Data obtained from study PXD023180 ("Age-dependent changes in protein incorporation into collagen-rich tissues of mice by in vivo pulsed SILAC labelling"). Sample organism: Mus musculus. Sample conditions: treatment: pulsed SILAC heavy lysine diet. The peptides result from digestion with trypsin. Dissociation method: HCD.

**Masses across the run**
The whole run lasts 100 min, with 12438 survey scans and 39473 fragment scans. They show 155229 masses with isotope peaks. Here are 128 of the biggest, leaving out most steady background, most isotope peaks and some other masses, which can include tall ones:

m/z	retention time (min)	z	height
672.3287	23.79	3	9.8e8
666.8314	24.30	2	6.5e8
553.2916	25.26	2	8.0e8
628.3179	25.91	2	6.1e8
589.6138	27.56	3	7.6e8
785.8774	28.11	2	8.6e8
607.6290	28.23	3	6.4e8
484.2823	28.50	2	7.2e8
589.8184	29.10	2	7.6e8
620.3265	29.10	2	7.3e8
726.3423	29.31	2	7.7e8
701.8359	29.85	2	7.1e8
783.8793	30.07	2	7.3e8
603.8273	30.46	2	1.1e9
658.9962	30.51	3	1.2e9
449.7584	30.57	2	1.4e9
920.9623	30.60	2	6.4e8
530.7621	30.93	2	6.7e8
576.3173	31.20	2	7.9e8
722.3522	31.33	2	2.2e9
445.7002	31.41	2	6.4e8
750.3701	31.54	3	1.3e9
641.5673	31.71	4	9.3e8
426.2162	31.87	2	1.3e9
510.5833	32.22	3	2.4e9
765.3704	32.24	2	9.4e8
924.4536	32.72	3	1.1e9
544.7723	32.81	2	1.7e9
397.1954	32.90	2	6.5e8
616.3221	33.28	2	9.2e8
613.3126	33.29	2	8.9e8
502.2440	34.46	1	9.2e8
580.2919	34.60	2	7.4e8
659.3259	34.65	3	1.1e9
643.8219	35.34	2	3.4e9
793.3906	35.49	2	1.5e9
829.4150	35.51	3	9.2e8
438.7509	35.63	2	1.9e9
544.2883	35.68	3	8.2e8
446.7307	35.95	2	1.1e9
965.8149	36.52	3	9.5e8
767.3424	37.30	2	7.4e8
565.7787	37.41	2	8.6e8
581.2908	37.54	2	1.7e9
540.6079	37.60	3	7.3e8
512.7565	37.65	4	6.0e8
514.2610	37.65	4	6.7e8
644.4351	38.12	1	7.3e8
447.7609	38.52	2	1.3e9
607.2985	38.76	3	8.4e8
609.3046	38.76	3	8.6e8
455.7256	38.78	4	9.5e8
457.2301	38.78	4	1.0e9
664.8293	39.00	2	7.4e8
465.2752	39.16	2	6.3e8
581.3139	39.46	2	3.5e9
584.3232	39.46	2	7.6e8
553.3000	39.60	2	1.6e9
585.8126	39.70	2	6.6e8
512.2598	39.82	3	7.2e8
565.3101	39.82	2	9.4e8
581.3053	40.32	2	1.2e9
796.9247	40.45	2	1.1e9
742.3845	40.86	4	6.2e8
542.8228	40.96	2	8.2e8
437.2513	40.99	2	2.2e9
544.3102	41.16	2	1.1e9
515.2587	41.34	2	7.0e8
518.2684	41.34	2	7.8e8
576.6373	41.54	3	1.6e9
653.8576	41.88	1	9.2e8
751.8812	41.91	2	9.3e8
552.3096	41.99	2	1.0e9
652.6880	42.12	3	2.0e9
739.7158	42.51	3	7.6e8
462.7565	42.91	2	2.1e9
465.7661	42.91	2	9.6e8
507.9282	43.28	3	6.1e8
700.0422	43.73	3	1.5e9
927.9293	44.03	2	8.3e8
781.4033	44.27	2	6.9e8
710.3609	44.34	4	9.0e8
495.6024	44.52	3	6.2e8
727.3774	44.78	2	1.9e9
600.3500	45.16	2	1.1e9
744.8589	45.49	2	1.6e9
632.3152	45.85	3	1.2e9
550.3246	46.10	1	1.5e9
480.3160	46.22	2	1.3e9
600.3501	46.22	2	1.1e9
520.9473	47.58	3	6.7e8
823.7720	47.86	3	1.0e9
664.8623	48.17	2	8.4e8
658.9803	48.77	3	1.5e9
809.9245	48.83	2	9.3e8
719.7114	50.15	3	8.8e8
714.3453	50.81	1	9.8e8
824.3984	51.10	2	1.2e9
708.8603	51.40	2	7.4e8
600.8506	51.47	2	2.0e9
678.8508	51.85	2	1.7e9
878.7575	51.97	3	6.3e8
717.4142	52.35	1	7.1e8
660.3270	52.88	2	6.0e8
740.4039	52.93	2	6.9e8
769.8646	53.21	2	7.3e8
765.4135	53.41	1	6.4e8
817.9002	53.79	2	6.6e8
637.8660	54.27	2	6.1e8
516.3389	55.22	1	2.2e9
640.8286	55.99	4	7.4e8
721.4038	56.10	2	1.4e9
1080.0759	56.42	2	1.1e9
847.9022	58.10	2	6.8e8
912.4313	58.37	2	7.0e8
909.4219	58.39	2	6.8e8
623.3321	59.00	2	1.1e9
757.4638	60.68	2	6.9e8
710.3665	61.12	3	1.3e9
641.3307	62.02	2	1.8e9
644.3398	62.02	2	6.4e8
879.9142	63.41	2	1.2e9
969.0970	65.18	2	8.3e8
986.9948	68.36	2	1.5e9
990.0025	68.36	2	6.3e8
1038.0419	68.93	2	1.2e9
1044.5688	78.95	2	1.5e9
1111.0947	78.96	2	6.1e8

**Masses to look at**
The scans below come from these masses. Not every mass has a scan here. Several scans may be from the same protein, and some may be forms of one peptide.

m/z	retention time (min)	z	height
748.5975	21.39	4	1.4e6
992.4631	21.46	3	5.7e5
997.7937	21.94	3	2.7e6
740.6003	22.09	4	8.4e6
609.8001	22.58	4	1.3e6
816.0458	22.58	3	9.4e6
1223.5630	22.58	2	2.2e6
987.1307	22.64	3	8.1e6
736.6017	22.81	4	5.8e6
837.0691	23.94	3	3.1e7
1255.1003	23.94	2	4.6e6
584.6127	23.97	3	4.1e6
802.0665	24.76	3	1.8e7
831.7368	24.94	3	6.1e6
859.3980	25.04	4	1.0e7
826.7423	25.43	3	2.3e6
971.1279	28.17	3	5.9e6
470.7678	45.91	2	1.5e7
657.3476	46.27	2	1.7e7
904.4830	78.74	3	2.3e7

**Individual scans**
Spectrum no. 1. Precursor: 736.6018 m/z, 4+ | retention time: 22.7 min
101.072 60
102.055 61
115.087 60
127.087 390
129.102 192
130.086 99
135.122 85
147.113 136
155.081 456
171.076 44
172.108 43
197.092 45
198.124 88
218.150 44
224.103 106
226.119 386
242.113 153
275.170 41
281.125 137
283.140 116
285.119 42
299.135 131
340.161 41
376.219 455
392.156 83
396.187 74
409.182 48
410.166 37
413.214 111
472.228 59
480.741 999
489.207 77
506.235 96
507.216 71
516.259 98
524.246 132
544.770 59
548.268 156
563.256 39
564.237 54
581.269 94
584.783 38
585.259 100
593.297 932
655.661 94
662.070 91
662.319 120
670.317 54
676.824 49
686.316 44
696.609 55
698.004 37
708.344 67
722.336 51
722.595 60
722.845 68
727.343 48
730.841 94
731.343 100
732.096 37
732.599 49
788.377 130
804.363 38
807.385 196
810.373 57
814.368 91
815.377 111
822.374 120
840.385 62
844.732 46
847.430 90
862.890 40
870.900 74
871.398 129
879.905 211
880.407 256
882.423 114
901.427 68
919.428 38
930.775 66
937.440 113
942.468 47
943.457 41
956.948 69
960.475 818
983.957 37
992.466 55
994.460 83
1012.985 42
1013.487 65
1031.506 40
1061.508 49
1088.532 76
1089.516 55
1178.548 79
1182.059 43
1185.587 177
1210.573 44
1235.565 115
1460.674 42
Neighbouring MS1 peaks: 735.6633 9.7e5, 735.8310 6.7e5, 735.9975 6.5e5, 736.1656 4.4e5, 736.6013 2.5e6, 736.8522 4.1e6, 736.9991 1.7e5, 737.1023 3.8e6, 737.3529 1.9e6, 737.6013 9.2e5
Fragment assignments:
y1: 147.113
y2: 218.150
y3: 275.170
y4: 376.219
y6: 548.268
y9: 847.430
y10: 960.475
y10++: 480.741
y11: 1031.506
y11++: 516.259
y12: 1088.532
y12++: 544.770
y13: 1185.587
y13++: 593.297
y22++: 1012.985
y23++: 1061.508
y26++: 1182.059
y26+++: 788.377
y27++: 1210.573
y27+++: 807.385
y29+++: 882.423
y30+++: 901.427
b2: 155.081
b3: 242.113
b4: 299.135
b5: 396.187
b6: 524.246
b7: 581.269
b10: 822.374
b11: 919.428
b19++: 815.377
b20++: 879.905
b22++: 956.948
b23++: 992.466
y1-H2O: 129.102
y1-NH3: 130.086
y10-H2O: 942.468
y10-NH3++: 472.228
y13-NH3++: 584.783
b3-H2O: 224.103
b4-H2O: 281.125
b6-H2O: 506.235
b6-NH3: 507.216
b7-H2O: 563.256
b7-NH3: 564.237
b10-H2O: 804.363
b20-H2O++: 870.900
b20-NH3++: 871.398
b23-NH3++: 983.957
a2: 127.087
prec-H2O++++: 732.096
internal P[Oxidation]G: 171.076
internal PQ-CO: 198.124
internal PQ: 226.119
internal GPQ: 283.140
internal P[Oxidation]GN: 285.119
internal GPQG: 340.161
internal P[Oxidation]GNK: 413.214
internal P[Oxidation]GNKGD: 585.259
Imm-Q: 101.072
Imm-E: 102.055
b20++ isotope: 880.407
y22++ isotope: 1013.487
Best hit: GPSGPQGPSGPP[Oxidation]GPKGNSGEPGAP[Oxidation]GNKGDTGAK (leaning)

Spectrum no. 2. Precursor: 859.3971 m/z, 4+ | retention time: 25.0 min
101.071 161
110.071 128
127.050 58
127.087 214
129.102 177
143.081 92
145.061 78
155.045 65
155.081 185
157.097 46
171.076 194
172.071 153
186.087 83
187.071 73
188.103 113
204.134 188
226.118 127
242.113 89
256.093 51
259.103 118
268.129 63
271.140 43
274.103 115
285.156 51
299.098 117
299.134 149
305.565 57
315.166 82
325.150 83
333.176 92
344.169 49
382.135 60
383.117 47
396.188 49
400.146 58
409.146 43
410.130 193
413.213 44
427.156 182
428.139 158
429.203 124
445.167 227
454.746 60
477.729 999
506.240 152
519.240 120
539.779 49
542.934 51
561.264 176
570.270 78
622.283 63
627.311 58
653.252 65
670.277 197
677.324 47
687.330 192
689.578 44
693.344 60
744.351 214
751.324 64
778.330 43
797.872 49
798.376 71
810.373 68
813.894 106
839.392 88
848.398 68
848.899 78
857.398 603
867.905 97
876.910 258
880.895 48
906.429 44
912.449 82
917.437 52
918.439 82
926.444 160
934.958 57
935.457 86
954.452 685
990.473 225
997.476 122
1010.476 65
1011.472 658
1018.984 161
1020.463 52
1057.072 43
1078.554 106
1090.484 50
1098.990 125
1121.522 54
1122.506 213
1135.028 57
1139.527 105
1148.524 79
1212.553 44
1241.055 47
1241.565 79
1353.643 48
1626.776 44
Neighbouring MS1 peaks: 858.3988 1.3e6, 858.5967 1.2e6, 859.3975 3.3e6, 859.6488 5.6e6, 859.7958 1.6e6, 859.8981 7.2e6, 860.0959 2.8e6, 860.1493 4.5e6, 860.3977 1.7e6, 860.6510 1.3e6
Fragment assignments: no ion series assigned
Best hit: no peptide assigned

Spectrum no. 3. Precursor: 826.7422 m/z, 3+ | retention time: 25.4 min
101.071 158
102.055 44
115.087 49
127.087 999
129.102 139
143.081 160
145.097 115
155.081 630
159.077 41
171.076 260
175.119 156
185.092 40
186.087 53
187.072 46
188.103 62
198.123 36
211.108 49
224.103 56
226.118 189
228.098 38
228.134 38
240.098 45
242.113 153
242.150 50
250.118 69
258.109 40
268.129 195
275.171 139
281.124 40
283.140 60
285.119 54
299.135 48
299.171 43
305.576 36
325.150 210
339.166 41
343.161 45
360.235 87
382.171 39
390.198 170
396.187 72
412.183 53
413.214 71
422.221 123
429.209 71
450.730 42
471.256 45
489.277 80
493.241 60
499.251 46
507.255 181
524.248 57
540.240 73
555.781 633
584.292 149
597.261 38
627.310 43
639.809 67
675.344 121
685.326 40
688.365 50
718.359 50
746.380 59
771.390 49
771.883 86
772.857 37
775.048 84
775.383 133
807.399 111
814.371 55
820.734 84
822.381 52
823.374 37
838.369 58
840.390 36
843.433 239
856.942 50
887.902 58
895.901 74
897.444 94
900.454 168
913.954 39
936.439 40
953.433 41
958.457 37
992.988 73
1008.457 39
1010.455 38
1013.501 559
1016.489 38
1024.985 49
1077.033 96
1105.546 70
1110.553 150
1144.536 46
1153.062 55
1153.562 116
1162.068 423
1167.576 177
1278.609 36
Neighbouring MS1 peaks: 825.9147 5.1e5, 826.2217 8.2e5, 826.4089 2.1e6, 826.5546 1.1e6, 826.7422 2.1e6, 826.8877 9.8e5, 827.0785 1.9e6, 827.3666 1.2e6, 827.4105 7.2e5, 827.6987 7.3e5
Fragment assignments:
y1: 175.119
y3: 360.235
y4: 489.277
y6: 675.344
y7: 746.380
y8: 843.433
y8++: 422.221
y9: 900.454
y9++: 450.730
y10++: 499.251
y26+++: 807.399
y8-H2O++: 413.214
prec-NH3+++: 820.734
Imm-Q: 101.071
Imm-E: 102.055
Best hit: GDTGAKGEPGATGVQGPPGPAGEEGKR selected as M+1 (fairly confident)

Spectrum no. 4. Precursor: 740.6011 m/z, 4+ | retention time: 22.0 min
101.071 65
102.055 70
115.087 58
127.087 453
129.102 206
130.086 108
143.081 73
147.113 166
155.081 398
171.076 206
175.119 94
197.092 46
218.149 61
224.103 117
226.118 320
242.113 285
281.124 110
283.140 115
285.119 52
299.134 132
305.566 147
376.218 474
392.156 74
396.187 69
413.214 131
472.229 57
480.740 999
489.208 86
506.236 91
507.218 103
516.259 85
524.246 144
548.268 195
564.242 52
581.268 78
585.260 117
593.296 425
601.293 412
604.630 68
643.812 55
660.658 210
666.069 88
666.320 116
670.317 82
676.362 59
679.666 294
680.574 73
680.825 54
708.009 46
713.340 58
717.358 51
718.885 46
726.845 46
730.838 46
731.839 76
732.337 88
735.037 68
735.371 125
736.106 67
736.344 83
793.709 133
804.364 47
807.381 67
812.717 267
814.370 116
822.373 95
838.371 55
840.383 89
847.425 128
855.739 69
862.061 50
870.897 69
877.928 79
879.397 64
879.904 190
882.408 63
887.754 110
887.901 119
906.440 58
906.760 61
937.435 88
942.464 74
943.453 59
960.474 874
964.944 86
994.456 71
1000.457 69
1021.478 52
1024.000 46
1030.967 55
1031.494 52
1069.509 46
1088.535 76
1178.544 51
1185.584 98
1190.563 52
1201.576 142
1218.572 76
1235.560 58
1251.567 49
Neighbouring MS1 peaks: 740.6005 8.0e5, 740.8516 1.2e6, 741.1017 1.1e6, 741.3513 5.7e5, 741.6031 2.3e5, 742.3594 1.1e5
Fragment assignments:
y1: 147.113
y2: 218.149
y4: 376.218
y6: 548.268
y7: 676.362
y9: 847.425
y10: 960.474
y10++: 480.740
y11++: 516.259
y12: 1088.535
y13: 1201.576
y13++: 601.293
y23++: 1069.509
y23+++: 713.340
y26+++: 793.709
y27++: 1218.572
y27+++: 812.717
y29+++: 887.754
y30+++: 906.760
b2: 155.081
b3: 242.113
b4: 299.134
b5: 396.187
b6: 524.246
b7: 581.268
b10: 822.373
b20++: 879.904
b22++: 964.944
b23++: 1000.457
b29+++: 862.061
y1-H2O: 129.102
y1-NH3: 130.086
y10-H2O: 942.464
y10-NH3: 943.453
y10-NH3++: 472.229
y18-H2O++: 814.370
b3-H2O: 224.103
b4-H2O: 281.124
b6-H2O: 506.236
b6-NH3: 507.218
b7-NH3: 564.242
b10-H2O: 804.364
b20-H2O++: 870.897
a2: 127.087
prec-NH3++++: 736.344
internal P[Oxidation]G-CO: 143.081
internal P[Oxidation]G: 171.076
internal PQ: 226.118
internal GPQ: 283.140
internal P[Oxidation]GN: 285.119
internal P[Oxidation]GNK: 413.214
internal P[Oxidation]GNKGD: 585.260
Imm-Q: 101.071
Imm-E: 102.055
Best hit: GPSGPQGPSGPP[Oxidation]GPKGNSGEP[Oxidation]GAP[Oxidation]GNKGDTGAK (leaning)

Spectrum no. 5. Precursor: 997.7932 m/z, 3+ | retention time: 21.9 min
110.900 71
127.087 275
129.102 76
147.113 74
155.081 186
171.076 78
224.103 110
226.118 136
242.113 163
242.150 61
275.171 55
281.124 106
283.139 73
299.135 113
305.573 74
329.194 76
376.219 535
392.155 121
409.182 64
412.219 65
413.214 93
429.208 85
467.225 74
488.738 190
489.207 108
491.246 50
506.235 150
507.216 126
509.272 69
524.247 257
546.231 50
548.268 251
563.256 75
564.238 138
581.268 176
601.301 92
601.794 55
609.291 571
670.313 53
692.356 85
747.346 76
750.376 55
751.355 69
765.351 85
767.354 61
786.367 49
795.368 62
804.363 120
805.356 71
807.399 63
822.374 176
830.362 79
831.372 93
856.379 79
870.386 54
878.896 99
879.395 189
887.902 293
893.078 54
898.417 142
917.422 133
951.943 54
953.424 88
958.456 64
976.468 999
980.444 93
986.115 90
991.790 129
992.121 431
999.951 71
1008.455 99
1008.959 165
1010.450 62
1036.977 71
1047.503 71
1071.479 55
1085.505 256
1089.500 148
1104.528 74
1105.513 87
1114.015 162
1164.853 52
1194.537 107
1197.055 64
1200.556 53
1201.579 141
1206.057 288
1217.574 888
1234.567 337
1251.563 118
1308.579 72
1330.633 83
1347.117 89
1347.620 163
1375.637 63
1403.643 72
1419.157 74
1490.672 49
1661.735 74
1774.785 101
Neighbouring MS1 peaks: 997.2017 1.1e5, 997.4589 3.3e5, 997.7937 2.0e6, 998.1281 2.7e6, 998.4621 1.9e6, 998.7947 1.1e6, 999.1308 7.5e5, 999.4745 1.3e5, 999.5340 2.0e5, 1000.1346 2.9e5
Fragment assignments: no ion series assigned
Best hit: none found

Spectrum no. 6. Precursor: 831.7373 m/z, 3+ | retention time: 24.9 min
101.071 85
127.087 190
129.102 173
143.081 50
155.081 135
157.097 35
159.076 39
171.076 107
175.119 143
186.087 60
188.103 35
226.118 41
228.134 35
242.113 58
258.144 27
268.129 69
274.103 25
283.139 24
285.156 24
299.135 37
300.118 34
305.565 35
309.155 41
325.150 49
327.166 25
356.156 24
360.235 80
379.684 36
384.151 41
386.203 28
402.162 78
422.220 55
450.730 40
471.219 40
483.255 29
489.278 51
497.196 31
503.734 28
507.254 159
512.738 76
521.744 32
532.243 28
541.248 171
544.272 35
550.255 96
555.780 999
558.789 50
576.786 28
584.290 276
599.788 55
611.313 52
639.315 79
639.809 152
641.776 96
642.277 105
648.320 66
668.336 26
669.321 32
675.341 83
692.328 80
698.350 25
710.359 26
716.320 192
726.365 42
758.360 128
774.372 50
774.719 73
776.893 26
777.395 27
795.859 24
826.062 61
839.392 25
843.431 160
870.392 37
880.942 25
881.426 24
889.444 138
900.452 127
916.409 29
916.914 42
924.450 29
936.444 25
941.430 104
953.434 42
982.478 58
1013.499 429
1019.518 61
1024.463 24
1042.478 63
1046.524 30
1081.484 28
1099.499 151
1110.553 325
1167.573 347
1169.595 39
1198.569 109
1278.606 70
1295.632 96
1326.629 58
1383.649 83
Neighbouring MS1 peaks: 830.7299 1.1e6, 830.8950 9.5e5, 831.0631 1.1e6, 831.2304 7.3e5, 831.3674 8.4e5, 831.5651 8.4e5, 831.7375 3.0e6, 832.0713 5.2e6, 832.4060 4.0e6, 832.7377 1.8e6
Fragment assignments:
y1: 175.119
y3: 360.235
y4: 489.278
y6: 675.341
y8: 843.431
y8++: 422.220
y9: 900.452
y9++: 450.730
y10: 1013.499
y10++: 507.254
y11: 1110.553
y11++: 555.780
y12: 1167.573
y12++: 584.290
y13: 1295.632
y13++: 648.320
y15++: 726.365
y16++: 776.893
y19++: 889.444
y21++: 982.478
y22++: 1046.524
b3: 274.103
b5: 402.162
b8: 716.320
b10: 870.392
b11: 941.430
b11++: 471.219
b12: 1042.478
b12++: 521.744
b13: 1099.499
b13++: 550.255
b14: 1198.569
b14++: 599.788
b15: 1326.629
b16: 1383.649
b16++: 692.328
y13-NH3: 1278.606
y13-H2O++: 639.315
y13-NH3++: 639.809
b5-H2O: 384.151
b12-H2O: 1024.463
b12-H2O++: 512.738
b13-H2O: 1081.484
b13-H2O++: 541.248
prec-NH3+++: 826.062
internal PG-CO: 127.087
internal GV-CO: 129.102
internal P[Oxidation]G-CO: 143.081
internal PG: 155.081
internal GV: 157.097
internal TG: 159.076
internal P[Oxidation]G: 171.076
internal QG: 186.087
internal PGA: 226.118
internal VQ: 228.134
internal TGV: 258.144
internal GPP[Oxidation]: 268.129
internal QGP: 283.139
internal GVQ: 285.156
internal GPP[Oxidation]G: 325.150
internal PGAT: 327.166
internal AKGE: 386.203
internal PGATGV: 483.255
Imm-Q: 101.071
y16++ isotope: 777.395
Best hit: GDTGAKGEPGATGVQGPP[Oxidation]GPAGEEGKR (fairly confident)

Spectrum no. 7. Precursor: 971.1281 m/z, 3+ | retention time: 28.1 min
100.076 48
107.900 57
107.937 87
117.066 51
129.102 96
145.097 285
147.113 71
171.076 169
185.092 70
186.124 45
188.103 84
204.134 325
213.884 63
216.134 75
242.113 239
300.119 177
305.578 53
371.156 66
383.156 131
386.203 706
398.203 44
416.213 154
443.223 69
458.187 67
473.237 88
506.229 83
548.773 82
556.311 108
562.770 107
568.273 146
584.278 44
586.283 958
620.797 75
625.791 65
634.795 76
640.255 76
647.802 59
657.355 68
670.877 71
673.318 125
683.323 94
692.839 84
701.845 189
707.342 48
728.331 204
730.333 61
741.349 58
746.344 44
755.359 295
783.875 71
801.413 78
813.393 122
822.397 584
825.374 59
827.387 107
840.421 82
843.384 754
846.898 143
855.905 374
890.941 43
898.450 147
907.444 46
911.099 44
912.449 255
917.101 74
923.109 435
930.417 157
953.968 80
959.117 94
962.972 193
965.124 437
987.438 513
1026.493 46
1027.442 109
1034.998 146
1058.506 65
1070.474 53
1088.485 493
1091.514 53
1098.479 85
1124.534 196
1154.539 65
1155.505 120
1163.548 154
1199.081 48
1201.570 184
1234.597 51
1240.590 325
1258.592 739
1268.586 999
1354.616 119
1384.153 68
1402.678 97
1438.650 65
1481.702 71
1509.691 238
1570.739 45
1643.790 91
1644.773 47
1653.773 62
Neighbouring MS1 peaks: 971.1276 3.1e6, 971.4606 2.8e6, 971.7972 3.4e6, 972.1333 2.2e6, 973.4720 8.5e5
Fragment assignments: no ion series assigned
Best hit: no confident match

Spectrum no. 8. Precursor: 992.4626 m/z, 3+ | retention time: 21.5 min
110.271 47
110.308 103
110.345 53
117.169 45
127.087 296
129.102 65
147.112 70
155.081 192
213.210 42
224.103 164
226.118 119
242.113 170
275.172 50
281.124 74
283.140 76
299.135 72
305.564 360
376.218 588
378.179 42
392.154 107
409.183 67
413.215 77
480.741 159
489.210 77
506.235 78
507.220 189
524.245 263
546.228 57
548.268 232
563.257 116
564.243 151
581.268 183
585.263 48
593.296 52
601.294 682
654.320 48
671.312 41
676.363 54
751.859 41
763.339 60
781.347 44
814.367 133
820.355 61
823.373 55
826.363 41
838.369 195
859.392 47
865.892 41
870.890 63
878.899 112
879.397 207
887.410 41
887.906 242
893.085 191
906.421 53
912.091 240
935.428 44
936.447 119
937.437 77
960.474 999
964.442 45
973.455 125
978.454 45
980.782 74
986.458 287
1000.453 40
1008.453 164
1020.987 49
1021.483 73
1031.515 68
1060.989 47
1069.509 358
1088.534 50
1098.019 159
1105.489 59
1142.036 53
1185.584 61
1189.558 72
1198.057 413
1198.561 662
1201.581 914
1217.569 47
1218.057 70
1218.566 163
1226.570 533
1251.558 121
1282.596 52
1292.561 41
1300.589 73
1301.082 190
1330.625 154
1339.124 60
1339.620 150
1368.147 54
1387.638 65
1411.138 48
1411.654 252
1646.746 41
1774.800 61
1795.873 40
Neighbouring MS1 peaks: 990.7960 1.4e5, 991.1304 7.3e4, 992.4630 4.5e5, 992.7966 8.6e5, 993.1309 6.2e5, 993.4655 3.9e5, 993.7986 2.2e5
Fragment assignments:
y1: 147.112
y3: 275.172
y4: 376.218
y6: 548.268
y7: 676.363
y10: 960.474
y10++: 480.741
y11: 1031.515
y12: 1088.534
y13: 1201.581
y13++: 601.294
y22++: 1020.987
y23++: 1069.509
y24++: 1098.019
y26++: 1198.057
y27++: 1226.570
y29++: 1339.124
y30+++: 912.091
y31++: 1411.138
y32+++: 973.455
b2: 155.081
b3: 242.113
b4: 299.135
b6: 524.245
b7: 581.268
b9: 781.347
b10: 838.369
b11: 935.428
b13: 1105.489
b15: 1330.625
b19++: 823.373
b20: 1774.800
b20++: 887.906
b23++: 1008.453
b29++: 1300.589
y1-H2O: 129.102
y23-NH3++: 1060.989
y26-NH3++: 1189.558
y27-H2O++: 1217.569
y27-NH3++: 1218.057
b3-H2O: 224.103
b4-H2O: 281.124
b5-H2O: 378.179
b6-H2O: 506.235
b6-NH3: 507.220
b7-H2O: 563.257
b7-NH3: 564.243
b9-H2O: 763.339
b10-H2O: 820.355
b19-H2O++: 814.367
b20-H2O++: 878.899
b20-NH3++: 879.397
a2: 127.087
prec-H2O+++: 986.458
internal PQ: 226.118
internal GPQ: 283.140
internal P[Oxidation]GNK: 413.215
internal P[Oxidation]GNKGD: 585.263
y22++ isotope: 1021.483
y26++ isotope: 1198.561
y27-NH3++ isotope: 1218.566
b29++ isotope: 1301.082
y29++ isotope: 1339.620
Best hit: GPSGPQGP[Oxidation]SGPP[Oxidation]GPKGNSGEP[Oxidation]GAP[Oxidation]GNKGDTGAK (leaning)

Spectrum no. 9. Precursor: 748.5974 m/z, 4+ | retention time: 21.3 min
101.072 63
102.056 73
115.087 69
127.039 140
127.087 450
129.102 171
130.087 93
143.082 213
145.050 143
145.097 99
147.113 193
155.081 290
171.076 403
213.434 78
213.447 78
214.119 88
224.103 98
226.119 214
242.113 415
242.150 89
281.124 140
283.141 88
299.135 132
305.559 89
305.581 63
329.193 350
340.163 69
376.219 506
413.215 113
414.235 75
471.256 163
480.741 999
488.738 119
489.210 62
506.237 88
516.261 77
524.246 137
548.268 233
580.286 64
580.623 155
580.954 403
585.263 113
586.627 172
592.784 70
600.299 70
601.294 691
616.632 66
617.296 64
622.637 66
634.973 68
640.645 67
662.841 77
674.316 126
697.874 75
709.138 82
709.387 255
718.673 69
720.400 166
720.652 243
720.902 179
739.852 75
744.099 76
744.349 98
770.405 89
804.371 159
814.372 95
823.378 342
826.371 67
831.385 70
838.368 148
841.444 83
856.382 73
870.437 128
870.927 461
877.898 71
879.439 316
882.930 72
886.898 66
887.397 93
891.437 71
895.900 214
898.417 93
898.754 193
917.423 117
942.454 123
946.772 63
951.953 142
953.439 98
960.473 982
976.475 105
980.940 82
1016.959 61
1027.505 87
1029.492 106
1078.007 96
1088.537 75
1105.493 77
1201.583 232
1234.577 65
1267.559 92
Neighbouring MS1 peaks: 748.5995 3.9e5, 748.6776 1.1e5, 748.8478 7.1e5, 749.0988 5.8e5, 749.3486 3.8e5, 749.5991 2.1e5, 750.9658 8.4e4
Fragment assignments:
y1: 147.113
y4: 376.219
y6: 548.268
y10: 960.473
y10++: 480.741
y11++: 516.261
y12: 1088.537
y13: 1201.583
y13++: 601.294
y18++: 823.378
y23+++: 718.673
y26+++: 804.371
y27++: 1234.577
y29+++: 898.417
y30+++: 917.423
b2: 155.081
b3: 242.113
b4: 299.135
b6: 524.246
b10: 838.368
b13: 1105.493
b19++: 831.385
b20++: 895.900
b22++: 980.940
y1-H2O: 129.102
y1-NH3: 130.087
y13-NH3++: 592.784
y18-H2O++: 814.372
b3-H2O: 224.103
b4-H2O: 281.124
b6-H2O: 506.237
b20-H2O++: 886.898
a2: 127.087
a3: 214.119
prec-H2O++++: 744.099
internal GP[Oxidation]-CO: 143.082
internal GP[Oxidation]: 171.076
internal PQ: 226.119
internal P[Oxidation]K: 242.150
internal GPQ: 283.141
internal GPQG: 340.163
internal P[Oxidation]KGN: 413.215
internal P[Oxidation]GNKGD: 585.263
Imm-Q: 101.072
Imm-E: 102.056
prec-H2O++++ isotope: 744.349
b20-H2O++ isotope: 887.397
y29+++ isotope: 898.754
Best hit: GPSGPQGP[Oxidation]SGPP[Oxidation]GP[Oxidation]KGNSGEP[Oxidation]GAP[Oxidation]GNKGDTGAK (tentative) or GPSGPQGPSGP[Oxidation]P[Oxidation]GP[Oxidation]KGNSGEP[Oxidation]GAP[Oxidation]GNKGDTGAK (doubtful) or GPSGPQGP[Oxidation]SGP[Oxidation]P[Oxidation]GPKGNSGEP[Oxidation]GAP[Oxidation]GNKGDTGAK (doubtful)
These differ only in where the modification sits.

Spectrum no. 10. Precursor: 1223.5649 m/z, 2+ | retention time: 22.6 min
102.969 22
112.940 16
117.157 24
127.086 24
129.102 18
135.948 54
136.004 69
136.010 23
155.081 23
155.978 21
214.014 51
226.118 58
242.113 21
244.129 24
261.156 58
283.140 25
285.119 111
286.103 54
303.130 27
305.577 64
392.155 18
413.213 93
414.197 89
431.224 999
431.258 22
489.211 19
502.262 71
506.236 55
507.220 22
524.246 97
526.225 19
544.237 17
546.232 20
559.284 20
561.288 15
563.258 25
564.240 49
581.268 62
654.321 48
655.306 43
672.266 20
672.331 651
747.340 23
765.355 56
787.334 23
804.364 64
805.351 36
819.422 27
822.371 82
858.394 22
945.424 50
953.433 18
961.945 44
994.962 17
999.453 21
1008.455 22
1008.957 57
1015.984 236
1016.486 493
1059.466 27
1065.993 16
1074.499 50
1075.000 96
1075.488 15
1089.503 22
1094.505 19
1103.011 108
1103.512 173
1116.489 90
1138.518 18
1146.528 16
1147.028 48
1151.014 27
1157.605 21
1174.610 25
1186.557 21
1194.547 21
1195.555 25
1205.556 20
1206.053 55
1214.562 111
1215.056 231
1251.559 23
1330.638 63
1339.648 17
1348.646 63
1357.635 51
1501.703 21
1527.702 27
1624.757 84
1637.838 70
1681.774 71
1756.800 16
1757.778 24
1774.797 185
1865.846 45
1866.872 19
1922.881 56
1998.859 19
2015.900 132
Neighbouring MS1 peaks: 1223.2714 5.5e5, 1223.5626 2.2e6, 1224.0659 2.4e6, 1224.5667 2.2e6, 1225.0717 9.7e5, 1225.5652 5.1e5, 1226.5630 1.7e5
Fragment assignments:
y2: 261.156
y4: 431.224
y5: 502.262
y6: 559.284
y7: 672.331
y9: 858.394
y10: 945.424
y11: 1059.466
y12: 1116.489
y14: 1357.635
y16: 1527.702
y17: 1624.757
y18: 1681.774
y20: 1865.846
y21: 1922.881
y21++: 961.945
y23++: 1074.499
y24++: 1103.011
y25++: 1146.528
b2: 155.081
b3: 242.113
b6: 524.246
b7: 581.268
b9: 765.355
b10: 822.371
b13: 1089.503
b15: 1330.638
b17: 1501.703
b20: 1774.797
b23: 2015.900
b23++: 1008.455
y1-H2O: 129.102
y2-NH3: 244.129
y4-H2O: 413.213
y4-NH3: 414.197
y7-NH3: 655.306
y21-NH3++: 953.433
y23-NH3++: 1065.993
y24-NH3++: 1094.505
b6-H2O: 506.236
b6-NH3: 507.220
b7-H2O: 563.258
b7-NH3: 564.240
b9-H2O: 747.340
b10-H2O: 804.364
b10-NH3: 805.351
b20-H2O: 1756.800
b20-NH3: 1757.778
b23-H2O++: 999.453
a2: 127.086
prec-H2O++: 1214.562
prec-NH3++: 1215.056
internal PQ: 226.118
internal GPQ: 283.140
internal P[Oxidation]GN: 285.119
internal P[Oxidation]GAP[Oxidation]GN: 526.225
y23++ isotope: 1075.000
y24++ isotope: 1103.512
Best hit: GPSGPQGPSGPP[Oxidation]GP[Oxidation]KGNSGEP[Oxidation]GAP[Oxidation]GNK (leaning)

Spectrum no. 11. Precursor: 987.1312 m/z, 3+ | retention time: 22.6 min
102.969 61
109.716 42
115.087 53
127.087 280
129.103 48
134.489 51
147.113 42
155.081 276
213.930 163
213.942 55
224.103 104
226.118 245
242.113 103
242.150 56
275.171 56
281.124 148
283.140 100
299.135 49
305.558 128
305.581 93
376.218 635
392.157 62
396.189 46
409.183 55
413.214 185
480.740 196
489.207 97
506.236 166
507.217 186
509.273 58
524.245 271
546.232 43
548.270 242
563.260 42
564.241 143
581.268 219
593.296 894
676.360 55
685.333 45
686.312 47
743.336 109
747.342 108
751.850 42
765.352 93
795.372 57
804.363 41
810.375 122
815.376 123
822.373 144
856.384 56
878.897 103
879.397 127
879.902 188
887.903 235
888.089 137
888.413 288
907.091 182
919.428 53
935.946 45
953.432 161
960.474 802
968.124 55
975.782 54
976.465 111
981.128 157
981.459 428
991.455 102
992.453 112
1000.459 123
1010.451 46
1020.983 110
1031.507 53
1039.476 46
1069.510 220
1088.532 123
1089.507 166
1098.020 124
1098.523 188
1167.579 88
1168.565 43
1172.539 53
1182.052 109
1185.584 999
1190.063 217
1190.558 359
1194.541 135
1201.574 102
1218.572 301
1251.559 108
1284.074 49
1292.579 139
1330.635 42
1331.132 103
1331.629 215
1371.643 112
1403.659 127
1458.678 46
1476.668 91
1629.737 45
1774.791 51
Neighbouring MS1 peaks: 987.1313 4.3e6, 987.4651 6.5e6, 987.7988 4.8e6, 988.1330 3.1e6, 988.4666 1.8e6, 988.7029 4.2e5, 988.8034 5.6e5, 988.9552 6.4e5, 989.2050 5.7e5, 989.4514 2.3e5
Fragment assignments:
y1: 147.113
y3: 275.171
y4: 376.218
y6: 548.270
y7: 676.360
y10: 960.474
y10++: 480.740
y11: 1031.507
y12: 1088.532
y13: 1185.584
y13++: 593.296
y15: 1371.643
y16: 1458.678
y18: 1629.737
y18++: 815.376
y20++: 935.946
y22++: 1020.983
y23++: 1069.510
y24++: 1098.020
y26++: 1190.063
y27++: 1218.572
y29++: 1331.132
y32+++: 968.124
b2: 155.081
b3: 242.113
b4: 299.135
b5: 396.189
b6: 524.245
b7: 581.268
b9: 765.352
b10: 822.373
b11: 919.428
b15: 1330.635
b20: 1774.791
b20++: 887.903
b23++: 1000.459
b29++: 1292.579
y1-H2O: 129.103
y13-H2O: 1167.579
y13-NH3: 1168.565
b3-H2O: 224.103
b4-H2O: 281.124
b6-H2O: 506.236
b6-NH3: 507.217
b7-H2O: 563.260
b7-NH3: 564.241
b9-H2O: 747.342
b10-H2O: 804.363
b16-H2O++: 685.333
b20-H2O++: 878.897
b20-NH3++: 879.397
b23-H2O++: 991.455
b29-NH3++: 1284.074
a2: 127.087
prec-H2O+++: 981.128
prec-NH3+++: 981.459
internal PQ: 226.118
internal P[Oxidation]K: 242.150
internal GPQ: 283.140
internal P[Oxidation]KGN: 413.214
internal PP[Oxidation]GP[Oxidation]K: 509.273
b20-NH3++ isotope: 879.902
y24++ isotope: 1098.523
y26++ isotope: 1190.558
y29++ isotope: 1331.629
Best hit: GPSGPQGPSGPP[Oxidation]GP[Oxidation]KGNSGEPGAP[Oxidation]GNKGDTGAK (leaning)

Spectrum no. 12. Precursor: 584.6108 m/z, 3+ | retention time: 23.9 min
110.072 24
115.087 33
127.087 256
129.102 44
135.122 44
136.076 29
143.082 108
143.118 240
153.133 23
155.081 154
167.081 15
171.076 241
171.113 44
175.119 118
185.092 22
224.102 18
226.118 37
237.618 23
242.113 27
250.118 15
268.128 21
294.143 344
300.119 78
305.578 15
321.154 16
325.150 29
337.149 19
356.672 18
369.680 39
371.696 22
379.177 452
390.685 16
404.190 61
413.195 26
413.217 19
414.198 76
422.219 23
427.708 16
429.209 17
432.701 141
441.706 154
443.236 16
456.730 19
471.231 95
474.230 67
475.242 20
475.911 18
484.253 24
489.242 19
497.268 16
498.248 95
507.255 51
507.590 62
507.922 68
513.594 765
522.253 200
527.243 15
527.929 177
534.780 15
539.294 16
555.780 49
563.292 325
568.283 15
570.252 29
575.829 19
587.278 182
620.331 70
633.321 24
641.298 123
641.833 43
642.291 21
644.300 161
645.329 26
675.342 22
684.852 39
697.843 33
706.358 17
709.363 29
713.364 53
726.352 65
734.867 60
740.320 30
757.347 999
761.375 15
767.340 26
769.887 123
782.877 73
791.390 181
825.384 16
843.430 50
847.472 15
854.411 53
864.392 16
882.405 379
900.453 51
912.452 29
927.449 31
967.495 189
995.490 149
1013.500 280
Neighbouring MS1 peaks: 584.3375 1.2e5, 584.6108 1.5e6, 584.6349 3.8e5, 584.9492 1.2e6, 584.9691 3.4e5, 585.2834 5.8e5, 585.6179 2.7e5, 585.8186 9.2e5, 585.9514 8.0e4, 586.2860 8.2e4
Fragment assignments:
y1: 175.119
y4: 474.230
y4++: 237.618
y5: 587.278
y5++: 294.143
y6: 644.300
y7: 757.347
y7++: 379.177
y9: 927.449
b5: 471.231
b7: 641.298
b7++: 321.154
b8++: 369.680
b9: 825.384
b9++: 413.195
b10: 882.405
b10++: 441.706
b11: 995.490
b11++: 498.248
y5-NH3: 570.252
y7-NH3: 740.320
b9-H2O++: 404.190
b10-H2O: 864.392
b10-H2O++: 432.701
b11-H2O++: 489.242
a5: 443.236
a10: 854.411
a11: 967.495
internal GP-CO: 127.087
internal P[Oxidation]G-CO: 143.082
internal GL-CO: 143.118
internal GP: 155.081
internal PS-H2O: 167.081
internal P[Oxidation]G: 171.076
internal GL: 171.113
internal PS: 185.092
internal GPS-H2O: 224.102
internal GPS: 242.113
internal P[Oxidation]GP: 268.128
internal GEP[Oxidation]: 300.119
Best hit: GARGEP[Oxidation]GPSGLP[Oxidation]GP[Oxidation]P[Oxidation]GER (doubtful)

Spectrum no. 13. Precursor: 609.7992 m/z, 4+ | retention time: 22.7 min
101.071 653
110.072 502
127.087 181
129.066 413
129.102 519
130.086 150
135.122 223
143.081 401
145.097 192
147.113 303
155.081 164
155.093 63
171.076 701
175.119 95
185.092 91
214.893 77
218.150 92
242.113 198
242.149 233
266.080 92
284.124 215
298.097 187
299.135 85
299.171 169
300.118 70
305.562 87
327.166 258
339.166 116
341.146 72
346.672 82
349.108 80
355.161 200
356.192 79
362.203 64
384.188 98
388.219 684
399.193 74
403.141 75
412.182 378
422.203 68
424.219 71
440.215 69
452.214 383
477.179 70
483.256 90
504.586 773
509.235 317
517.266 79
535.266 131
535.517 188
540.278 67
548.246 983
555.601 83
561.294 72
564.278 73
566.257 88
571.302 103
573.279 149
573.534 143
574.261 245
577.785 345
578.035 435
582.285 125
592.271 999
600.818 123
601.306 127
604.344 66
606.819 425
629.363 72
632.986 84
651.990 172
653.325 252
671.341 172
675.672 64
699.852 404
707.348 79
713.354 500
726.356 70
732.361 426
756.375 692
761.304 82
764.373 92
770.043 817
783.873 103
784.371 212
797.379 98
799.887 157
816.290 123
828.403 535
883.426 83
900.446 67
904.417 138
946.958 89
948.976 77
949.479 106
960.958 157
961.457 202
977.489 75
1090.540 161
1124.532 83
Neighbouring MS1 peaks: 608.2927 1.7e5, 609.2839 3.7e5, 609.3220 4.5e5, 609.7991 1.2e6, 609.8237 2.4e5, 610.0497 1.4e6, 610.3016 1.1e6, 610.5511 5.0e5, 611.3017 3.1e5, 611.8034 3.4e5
Fragment assignments:
y1: 147.113
y2: 218.150
y4: 388.219
y7: 629.363
y12++: 571.302
y13++: 606.819
y14++: 671.341
y15++: 699.852
y16++: 756.375
y16+++: 504.586
y17++: 799.887
y18++: 828.403
y20++: 948.976
y20+++: 632.986
y21++: 977.489
y21+++: 651.990
y22+++: 675.672
y23+++: 713.354
y24+++: 732.361
y25+++: 770.043
y25++++: 577.785
b2: 129.066
b3: 242.113
b4: 299.135
b5: 412.182
b20++: 904.417
y1-H2O: 129.102
y1-NH3: 130.086
a2: 101.071
a5: 384.188
internal P[Oxidation]G-CO: 143.081
internal P[Oxidation]G: 171.076
internal AP[Oxidation]: 185.092
internal P[Oxidation]K: 242.149
internal P[Oxidation]GP[Oxidation]: 284.124
internal GP[Oxidation]K: 299.171
internal P[Oxidation]GE: 300.118
internal AP[Oxidation]GP[Oxidation]: 355.161
internal GP[Oxidation]KG: 356.192
internal P[Oxidation]AGP[Oxidation]K: 483.256
internal P[Oxidation]AGP[Oxidation]KG: 540.278
y25++++ isotope: 578.035
y20++ isotope: 949.479
Best hit: GAP[Oxidation]GP[Oxidation]AGP[Oxidation]KGSP[Oxidation]GEAGRP[Oxidation]GEAGLP[Oxidation]GAK (leaning)

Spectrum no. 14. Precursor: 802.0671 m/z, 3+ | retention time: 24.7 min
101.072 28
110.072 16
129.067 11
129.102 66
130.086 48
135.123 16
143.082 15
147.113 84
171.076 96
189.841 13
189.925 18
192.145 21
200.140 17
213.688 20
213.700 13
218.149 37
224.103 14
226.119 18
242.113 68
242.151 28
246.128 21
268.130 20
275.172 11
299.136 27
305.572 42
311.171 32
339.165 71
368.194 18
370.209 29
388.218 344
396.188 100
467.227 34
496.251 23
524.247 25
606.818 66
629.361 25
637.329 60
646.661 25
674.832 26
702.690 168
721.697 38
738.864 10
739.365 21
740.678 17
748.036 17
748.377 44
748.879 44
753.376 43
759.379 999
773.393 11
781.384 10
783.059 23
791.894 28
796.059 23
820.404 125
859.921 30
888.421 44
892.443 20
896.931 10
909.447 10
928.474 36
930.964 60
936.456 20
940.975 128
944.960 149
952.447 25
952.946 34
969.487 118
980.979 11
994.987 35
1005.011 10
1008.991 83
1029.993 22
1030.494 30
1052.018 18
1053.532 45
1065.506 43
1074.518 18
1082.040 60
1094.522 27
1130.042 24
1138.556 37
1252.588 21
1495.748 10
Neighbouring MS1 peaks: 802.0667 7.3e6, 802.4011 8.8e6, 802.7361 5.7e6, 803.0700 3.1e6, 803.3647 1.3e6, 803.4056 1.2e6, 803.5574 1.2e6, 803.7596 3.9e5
Fragment assignments:
y1: 147.113
y2: 218.149
y3: 275.172
y4: 388.218
y7: 629.361
y10: 928.474
y13++: 606.818
y16: 1495.748
y16++: 748.377
y17++: 791.894
y18++: 820.404
y20++: 940.975
y21++: 969.487
y22++: 1005.011
y23++: 1053.532
y24++: 1082.040
y24+++: 721.697
y25++: 1138.556
y25+++: 759.379
y26+++: 783.059
b2: 129.067
b3: 242.113
b4: 299.136
b5: 396.188
b6: 467.227
b7: 524.247
b11: 909.447
b17++: 738.864
b20++: 888.421
b22++: 952.447
b23++: 1008.991
b24++: 1065.506
y1-H2O: 129.102
y1-NH3: 130.086
y2-H2O: 200.140
y4-H2O: 370.209
y16-H2O++: 739.365
y25-NH3++: 1130.042
b3-H2O: 224.103
a2: 101.072
a5: 368.194
a7: 496.251
prec-H2O+++: 796.059
internal P[Oxidation]G-CO: 143.082
internal P[Oxidation]G: 171.076
internal GPA: 226.119
internal P[Oxidation]K: 242.151
internal P[Oxidation]GP: 268.130
internal AP[Oxidation]GP: 339.165
y16++ isotope: 748.879
b22++ isotope: 952.946
Best hit: GAP[Oxidation]GPAGP[Oxidation]KGSPGEAGRP[Oxidation]GEAGLP[Oxidation]GAK (leaning)

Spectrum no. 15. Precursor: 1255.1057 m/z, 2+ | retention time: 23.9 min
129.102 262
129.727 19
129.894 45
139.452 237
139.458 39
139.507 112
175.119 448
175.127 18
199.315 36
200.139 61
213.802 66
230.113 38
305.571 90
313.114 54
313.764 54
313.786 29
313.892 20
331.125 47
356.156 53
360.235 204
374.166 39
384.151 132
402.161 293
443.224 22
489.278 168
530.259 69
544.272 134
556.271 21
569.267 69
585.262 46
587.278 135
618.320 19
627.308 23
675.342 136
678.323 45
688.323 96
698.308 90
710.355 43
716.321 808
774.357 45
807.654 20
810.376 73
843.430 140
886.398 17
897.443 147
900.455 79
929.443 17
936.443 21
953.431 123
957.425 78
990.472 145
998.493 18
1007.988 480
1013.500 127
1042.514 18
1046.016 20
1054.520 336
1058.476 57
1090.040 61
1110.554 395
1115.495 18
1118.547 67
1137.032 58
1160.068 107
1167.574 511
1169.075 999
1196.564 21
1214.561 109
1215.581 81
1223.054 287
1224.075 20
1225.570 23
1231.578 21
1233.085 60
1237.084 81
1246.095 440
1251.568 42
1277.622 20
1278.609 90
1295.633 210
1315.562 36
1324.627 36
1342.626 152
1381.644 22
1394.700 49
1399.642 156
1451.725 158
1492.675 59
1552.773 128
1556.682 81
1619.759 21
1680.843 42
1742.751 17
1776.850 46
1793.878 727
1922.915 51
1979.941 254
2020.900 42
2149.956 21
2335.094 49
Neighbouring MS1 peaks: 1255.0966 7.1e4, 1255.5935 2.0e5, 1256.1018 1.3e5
Compared with scan 6, the neutral mass is about 16.01 Da heavier. Recurring here: that scan's y4, y6, y8, y9, y10, y11, y12 and y13. Shifted by that mass: scan 6's b10 to 886.398, b11 to 957.425, b12 to 1058.476, b13 to 1115.495, b14 to 1214.561.
Fragment assignments:
y1: 175.119
y3: 360.235
y4: 489.278
y5: 618.320
y6: 675.342
y8: 843.430
y9: 900.455
y10: 1013.500
y11: 1110.554
y12: 1167.574
y13: 1295.633
y14: 1394.700
y15: 1451.725
y16: 1552.773
y18: 1680.843
y19: 1793.878
y19++: 897.443
y20: 1922.915
y21: 1979.941
y21++: 990.472
y22++: 1054.520
y23++: 1090.040
y24++: 1118.547
y25++: 1169.075
b4: 331.125
b5: 402.161
b6: 530.259
b7: 587.278
b8: 716.321
b10: 886.398
b11: 957.425
b12: 1058.476
b13: 1115.495
b14: 1214.561
b15: 1342.626
b16: 1399.642
b24: 2149.956
b26: 2335.094
y13-H2O: 1277.622
y13-NH3: 1278.609
y19-NH3: 1776.850
y22-NH3++: 1046.016
y25-H2O++: 1160.068
b4-H2O: 313.114
b5-H2O: 384.151
b7-H2O: 569.267
b8-H2O: 698.308
b14-H2O: 1196.564
b16-H2O: 1381.644
a5: 374.166
a8: 688.323
prec-H2O++: 1246.095
internal AK: 200.139
internal TGA: 230.113
Best hit: GDTGAKGEP[Oxidation]GATGVQGPP[Oxidation]GPAGEEGKR (fairly confident)

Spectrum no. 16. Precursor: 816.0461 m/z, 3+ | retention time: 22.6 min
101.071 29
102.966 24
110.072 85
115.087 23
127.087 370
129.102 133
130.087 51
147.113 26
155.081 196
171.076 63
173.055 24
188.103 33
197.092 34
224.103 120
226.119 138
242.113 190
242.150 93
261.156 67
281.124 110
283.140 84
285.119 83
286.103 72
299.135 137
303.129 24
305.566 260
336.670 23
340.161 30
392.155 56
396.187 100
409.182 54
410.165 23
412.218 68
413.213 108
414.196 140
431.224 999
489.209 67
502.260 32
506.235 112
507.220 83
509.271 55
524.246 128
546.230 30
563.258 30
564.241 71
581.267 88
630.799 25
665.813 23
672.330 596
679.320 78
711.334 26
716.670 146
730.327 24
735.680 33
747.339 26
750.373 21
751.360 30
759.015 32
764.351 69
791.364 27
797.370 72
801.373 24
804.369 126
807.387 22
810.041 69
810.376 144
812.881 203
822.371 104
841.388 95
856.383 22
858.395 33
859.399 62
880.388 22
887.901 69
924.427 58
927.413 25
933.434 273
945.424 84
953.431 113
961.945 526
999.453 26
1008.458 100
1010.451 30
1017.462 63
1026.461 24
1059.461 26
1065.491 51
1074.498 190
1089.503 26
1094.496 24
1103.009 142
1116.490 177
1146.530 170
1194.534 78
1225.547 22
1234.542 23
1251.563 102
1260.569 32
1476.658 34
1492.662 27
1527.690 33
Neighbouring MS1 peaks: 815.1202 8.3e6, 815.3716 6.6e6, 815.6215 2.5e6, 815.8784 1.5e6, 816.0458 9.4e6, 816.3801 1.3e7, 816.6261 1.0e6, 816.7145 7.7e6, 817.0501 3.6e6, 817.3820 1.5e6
Fragment assignments:
y1: 147.113
y2: 261.156
y4: 431.224
y5: 502.260
y7: 672.330
y7++: 336.670
y8: 801.373
y9: 858.395
y10: 945.424
y11: 1059.461
y12: 1116.490
y14++: 679.320
y16: 1527.690
y16++: 764.351
y17++: 812.881
y18++: 841.388
y20++: 933.434
y21++: 961.945
y23++: 1074.498
y24++: 1103.009
y24+++: 735.680
y25++: 1146.530
b2: 155.081
b3: 242.113
b4: 299.135
b5: 396.187
b6: 524.246
b7: 581.267
b10: 822.371
b13: 1089.503
b17++: 751.360
b20++: 887.901
b23++: 1008.458
y1-H2O: 129.102
y1-NH3: 130.087
y4-H2O: 413.213
y4-NH3: 414.196
y10-H2O: 927.413
y20-H2O++: 924.427
y21-NH3++: 953.431
y22-NH3++: 1017.462
y23-H2O++: 1065.491
y24-NH3++: 1094.496
b3-H2O: 224.103
b4-H2O: 281.124
b6-H2O: 506.235
b6-NH3: 507.220
b7-H2O: 563.258
b7-NH3: 564.241
b9-H2O: 747.339
b10-H2O: 804.369
b23-H2O++: 999.453
a2: 127.087
prec-H2O+++: 810.041
prec-NH3+++: 810.376
internal P[Oxidation]G: 171.076
internal PQ: 226.119
internal P[Oxidation]K: 242.150
internal GPQ: 283.140
internal P[Oxidation]GN: 285.119
internal GPQG: 340.161
internal P[Oxidation]GP[Oxidation]K: 412.218
internal PP[Oxidation]GP[Oxidation]K: 509.271
Imm-Q: 101.071
Best hit: GPSGPQGPSGPP[Oxidation]GP[Oxidation]KGNSGEP[Oxidation]GAP[Oxidation]GNK (leaning)

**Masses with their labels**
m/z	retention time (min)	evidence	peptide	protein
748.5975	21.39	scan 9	GPSGPQGP[Oxidation]SGPP[Oxidation]GP[Oxidation]KGNSGEP[Oxidation]GAP[Oxidation]GNKGDTGAK (only a guess)	Col1a1, if the peptide is right
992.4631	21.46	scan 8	GPSGPQGP[Oxidation]SGPP[Oxidation]GPKGNSGEP[Oxidation]GAP[Oxidation]GNKGDTGAK (uncertain)	Col1a1, if the peptide is right
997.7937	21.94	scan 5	not assigned	-
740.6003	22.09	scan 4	GPSGPQGPSGPP[Oxidation]GPKGNSGEP[Oxidation]GAP[Oxidation]GNKGDTGAK (uncertain)	Col1a1, if the peptide is right
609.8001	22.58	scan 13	GAP[Oxidation]GP[Oxidation]AGP[Oxidation]KGSP[Oxidation]GEAGRP[Oxidation]GEAGLP[Oxidation]GAK (uncertain)	Col1a1, if the peptide is right
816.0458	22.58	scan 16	GPSGPQGPSGPP[Oxidation]GP[Oxidation]KGNSGEP[Oxidation]GAP[Oxidation]GNK (uncertain)	Col1a1, if the peptide is right
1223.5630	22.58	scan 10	GPSGPQGPSGPP[Oxidation]GP[Oxidation]KGNSGEP[Oxidation]GAP[Oxidation]GNK (uncertain)	Col1a1, if the peptide is right
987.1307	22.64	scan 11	GPSGPQGPSGPP[Oxidation]GP[Oxidation]KGNSGEPGAP[Oxidation]GNKGDTGAK (uncertain)	Col1a1, if the peptide is right
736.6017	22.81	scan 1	GPSGPQGPSGPP[Oxidation]GPKGNSGEPGAP[Oxidation]GNKGDTGAK (uncertain)	Col1a1, if the peptide is right
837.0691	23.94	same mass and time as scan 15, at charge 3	GDTGAKGEP[Oxidation]GATGVQGPP[Oxidation]GPAGEEGKR	Col1a1
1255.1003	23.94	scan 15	GDTGAKGEP[Oxidation]GATGVQGPP[Oxidation]GPAGEEGKR	Col1a1
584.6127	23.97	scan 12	GARGEP[Oxidation]GPSGLP[Oxidation]GP[Oxidation]P[Oxidation]GER (only a guess)	Col1a1, if the peptide is right
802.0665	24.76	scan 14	GAP[Oxidation]GPAGP[Oxidation]KGSPGEAGRP[Oxidation]GEAGLP[Oxidation]GAK (uncertain)	Col1a1, if the peptide is right
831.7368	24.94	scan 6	GDTGAKGEPGATGVQGPP[Oxidation]GPAGEEGKR	Col1a1
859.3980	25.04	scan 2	not assigned	-
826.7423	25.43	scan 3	GDTGAKGEPGATGVQGPPGPAGEEGKR selected as M+1	Col1a1
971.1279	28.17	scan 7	not assigned	-
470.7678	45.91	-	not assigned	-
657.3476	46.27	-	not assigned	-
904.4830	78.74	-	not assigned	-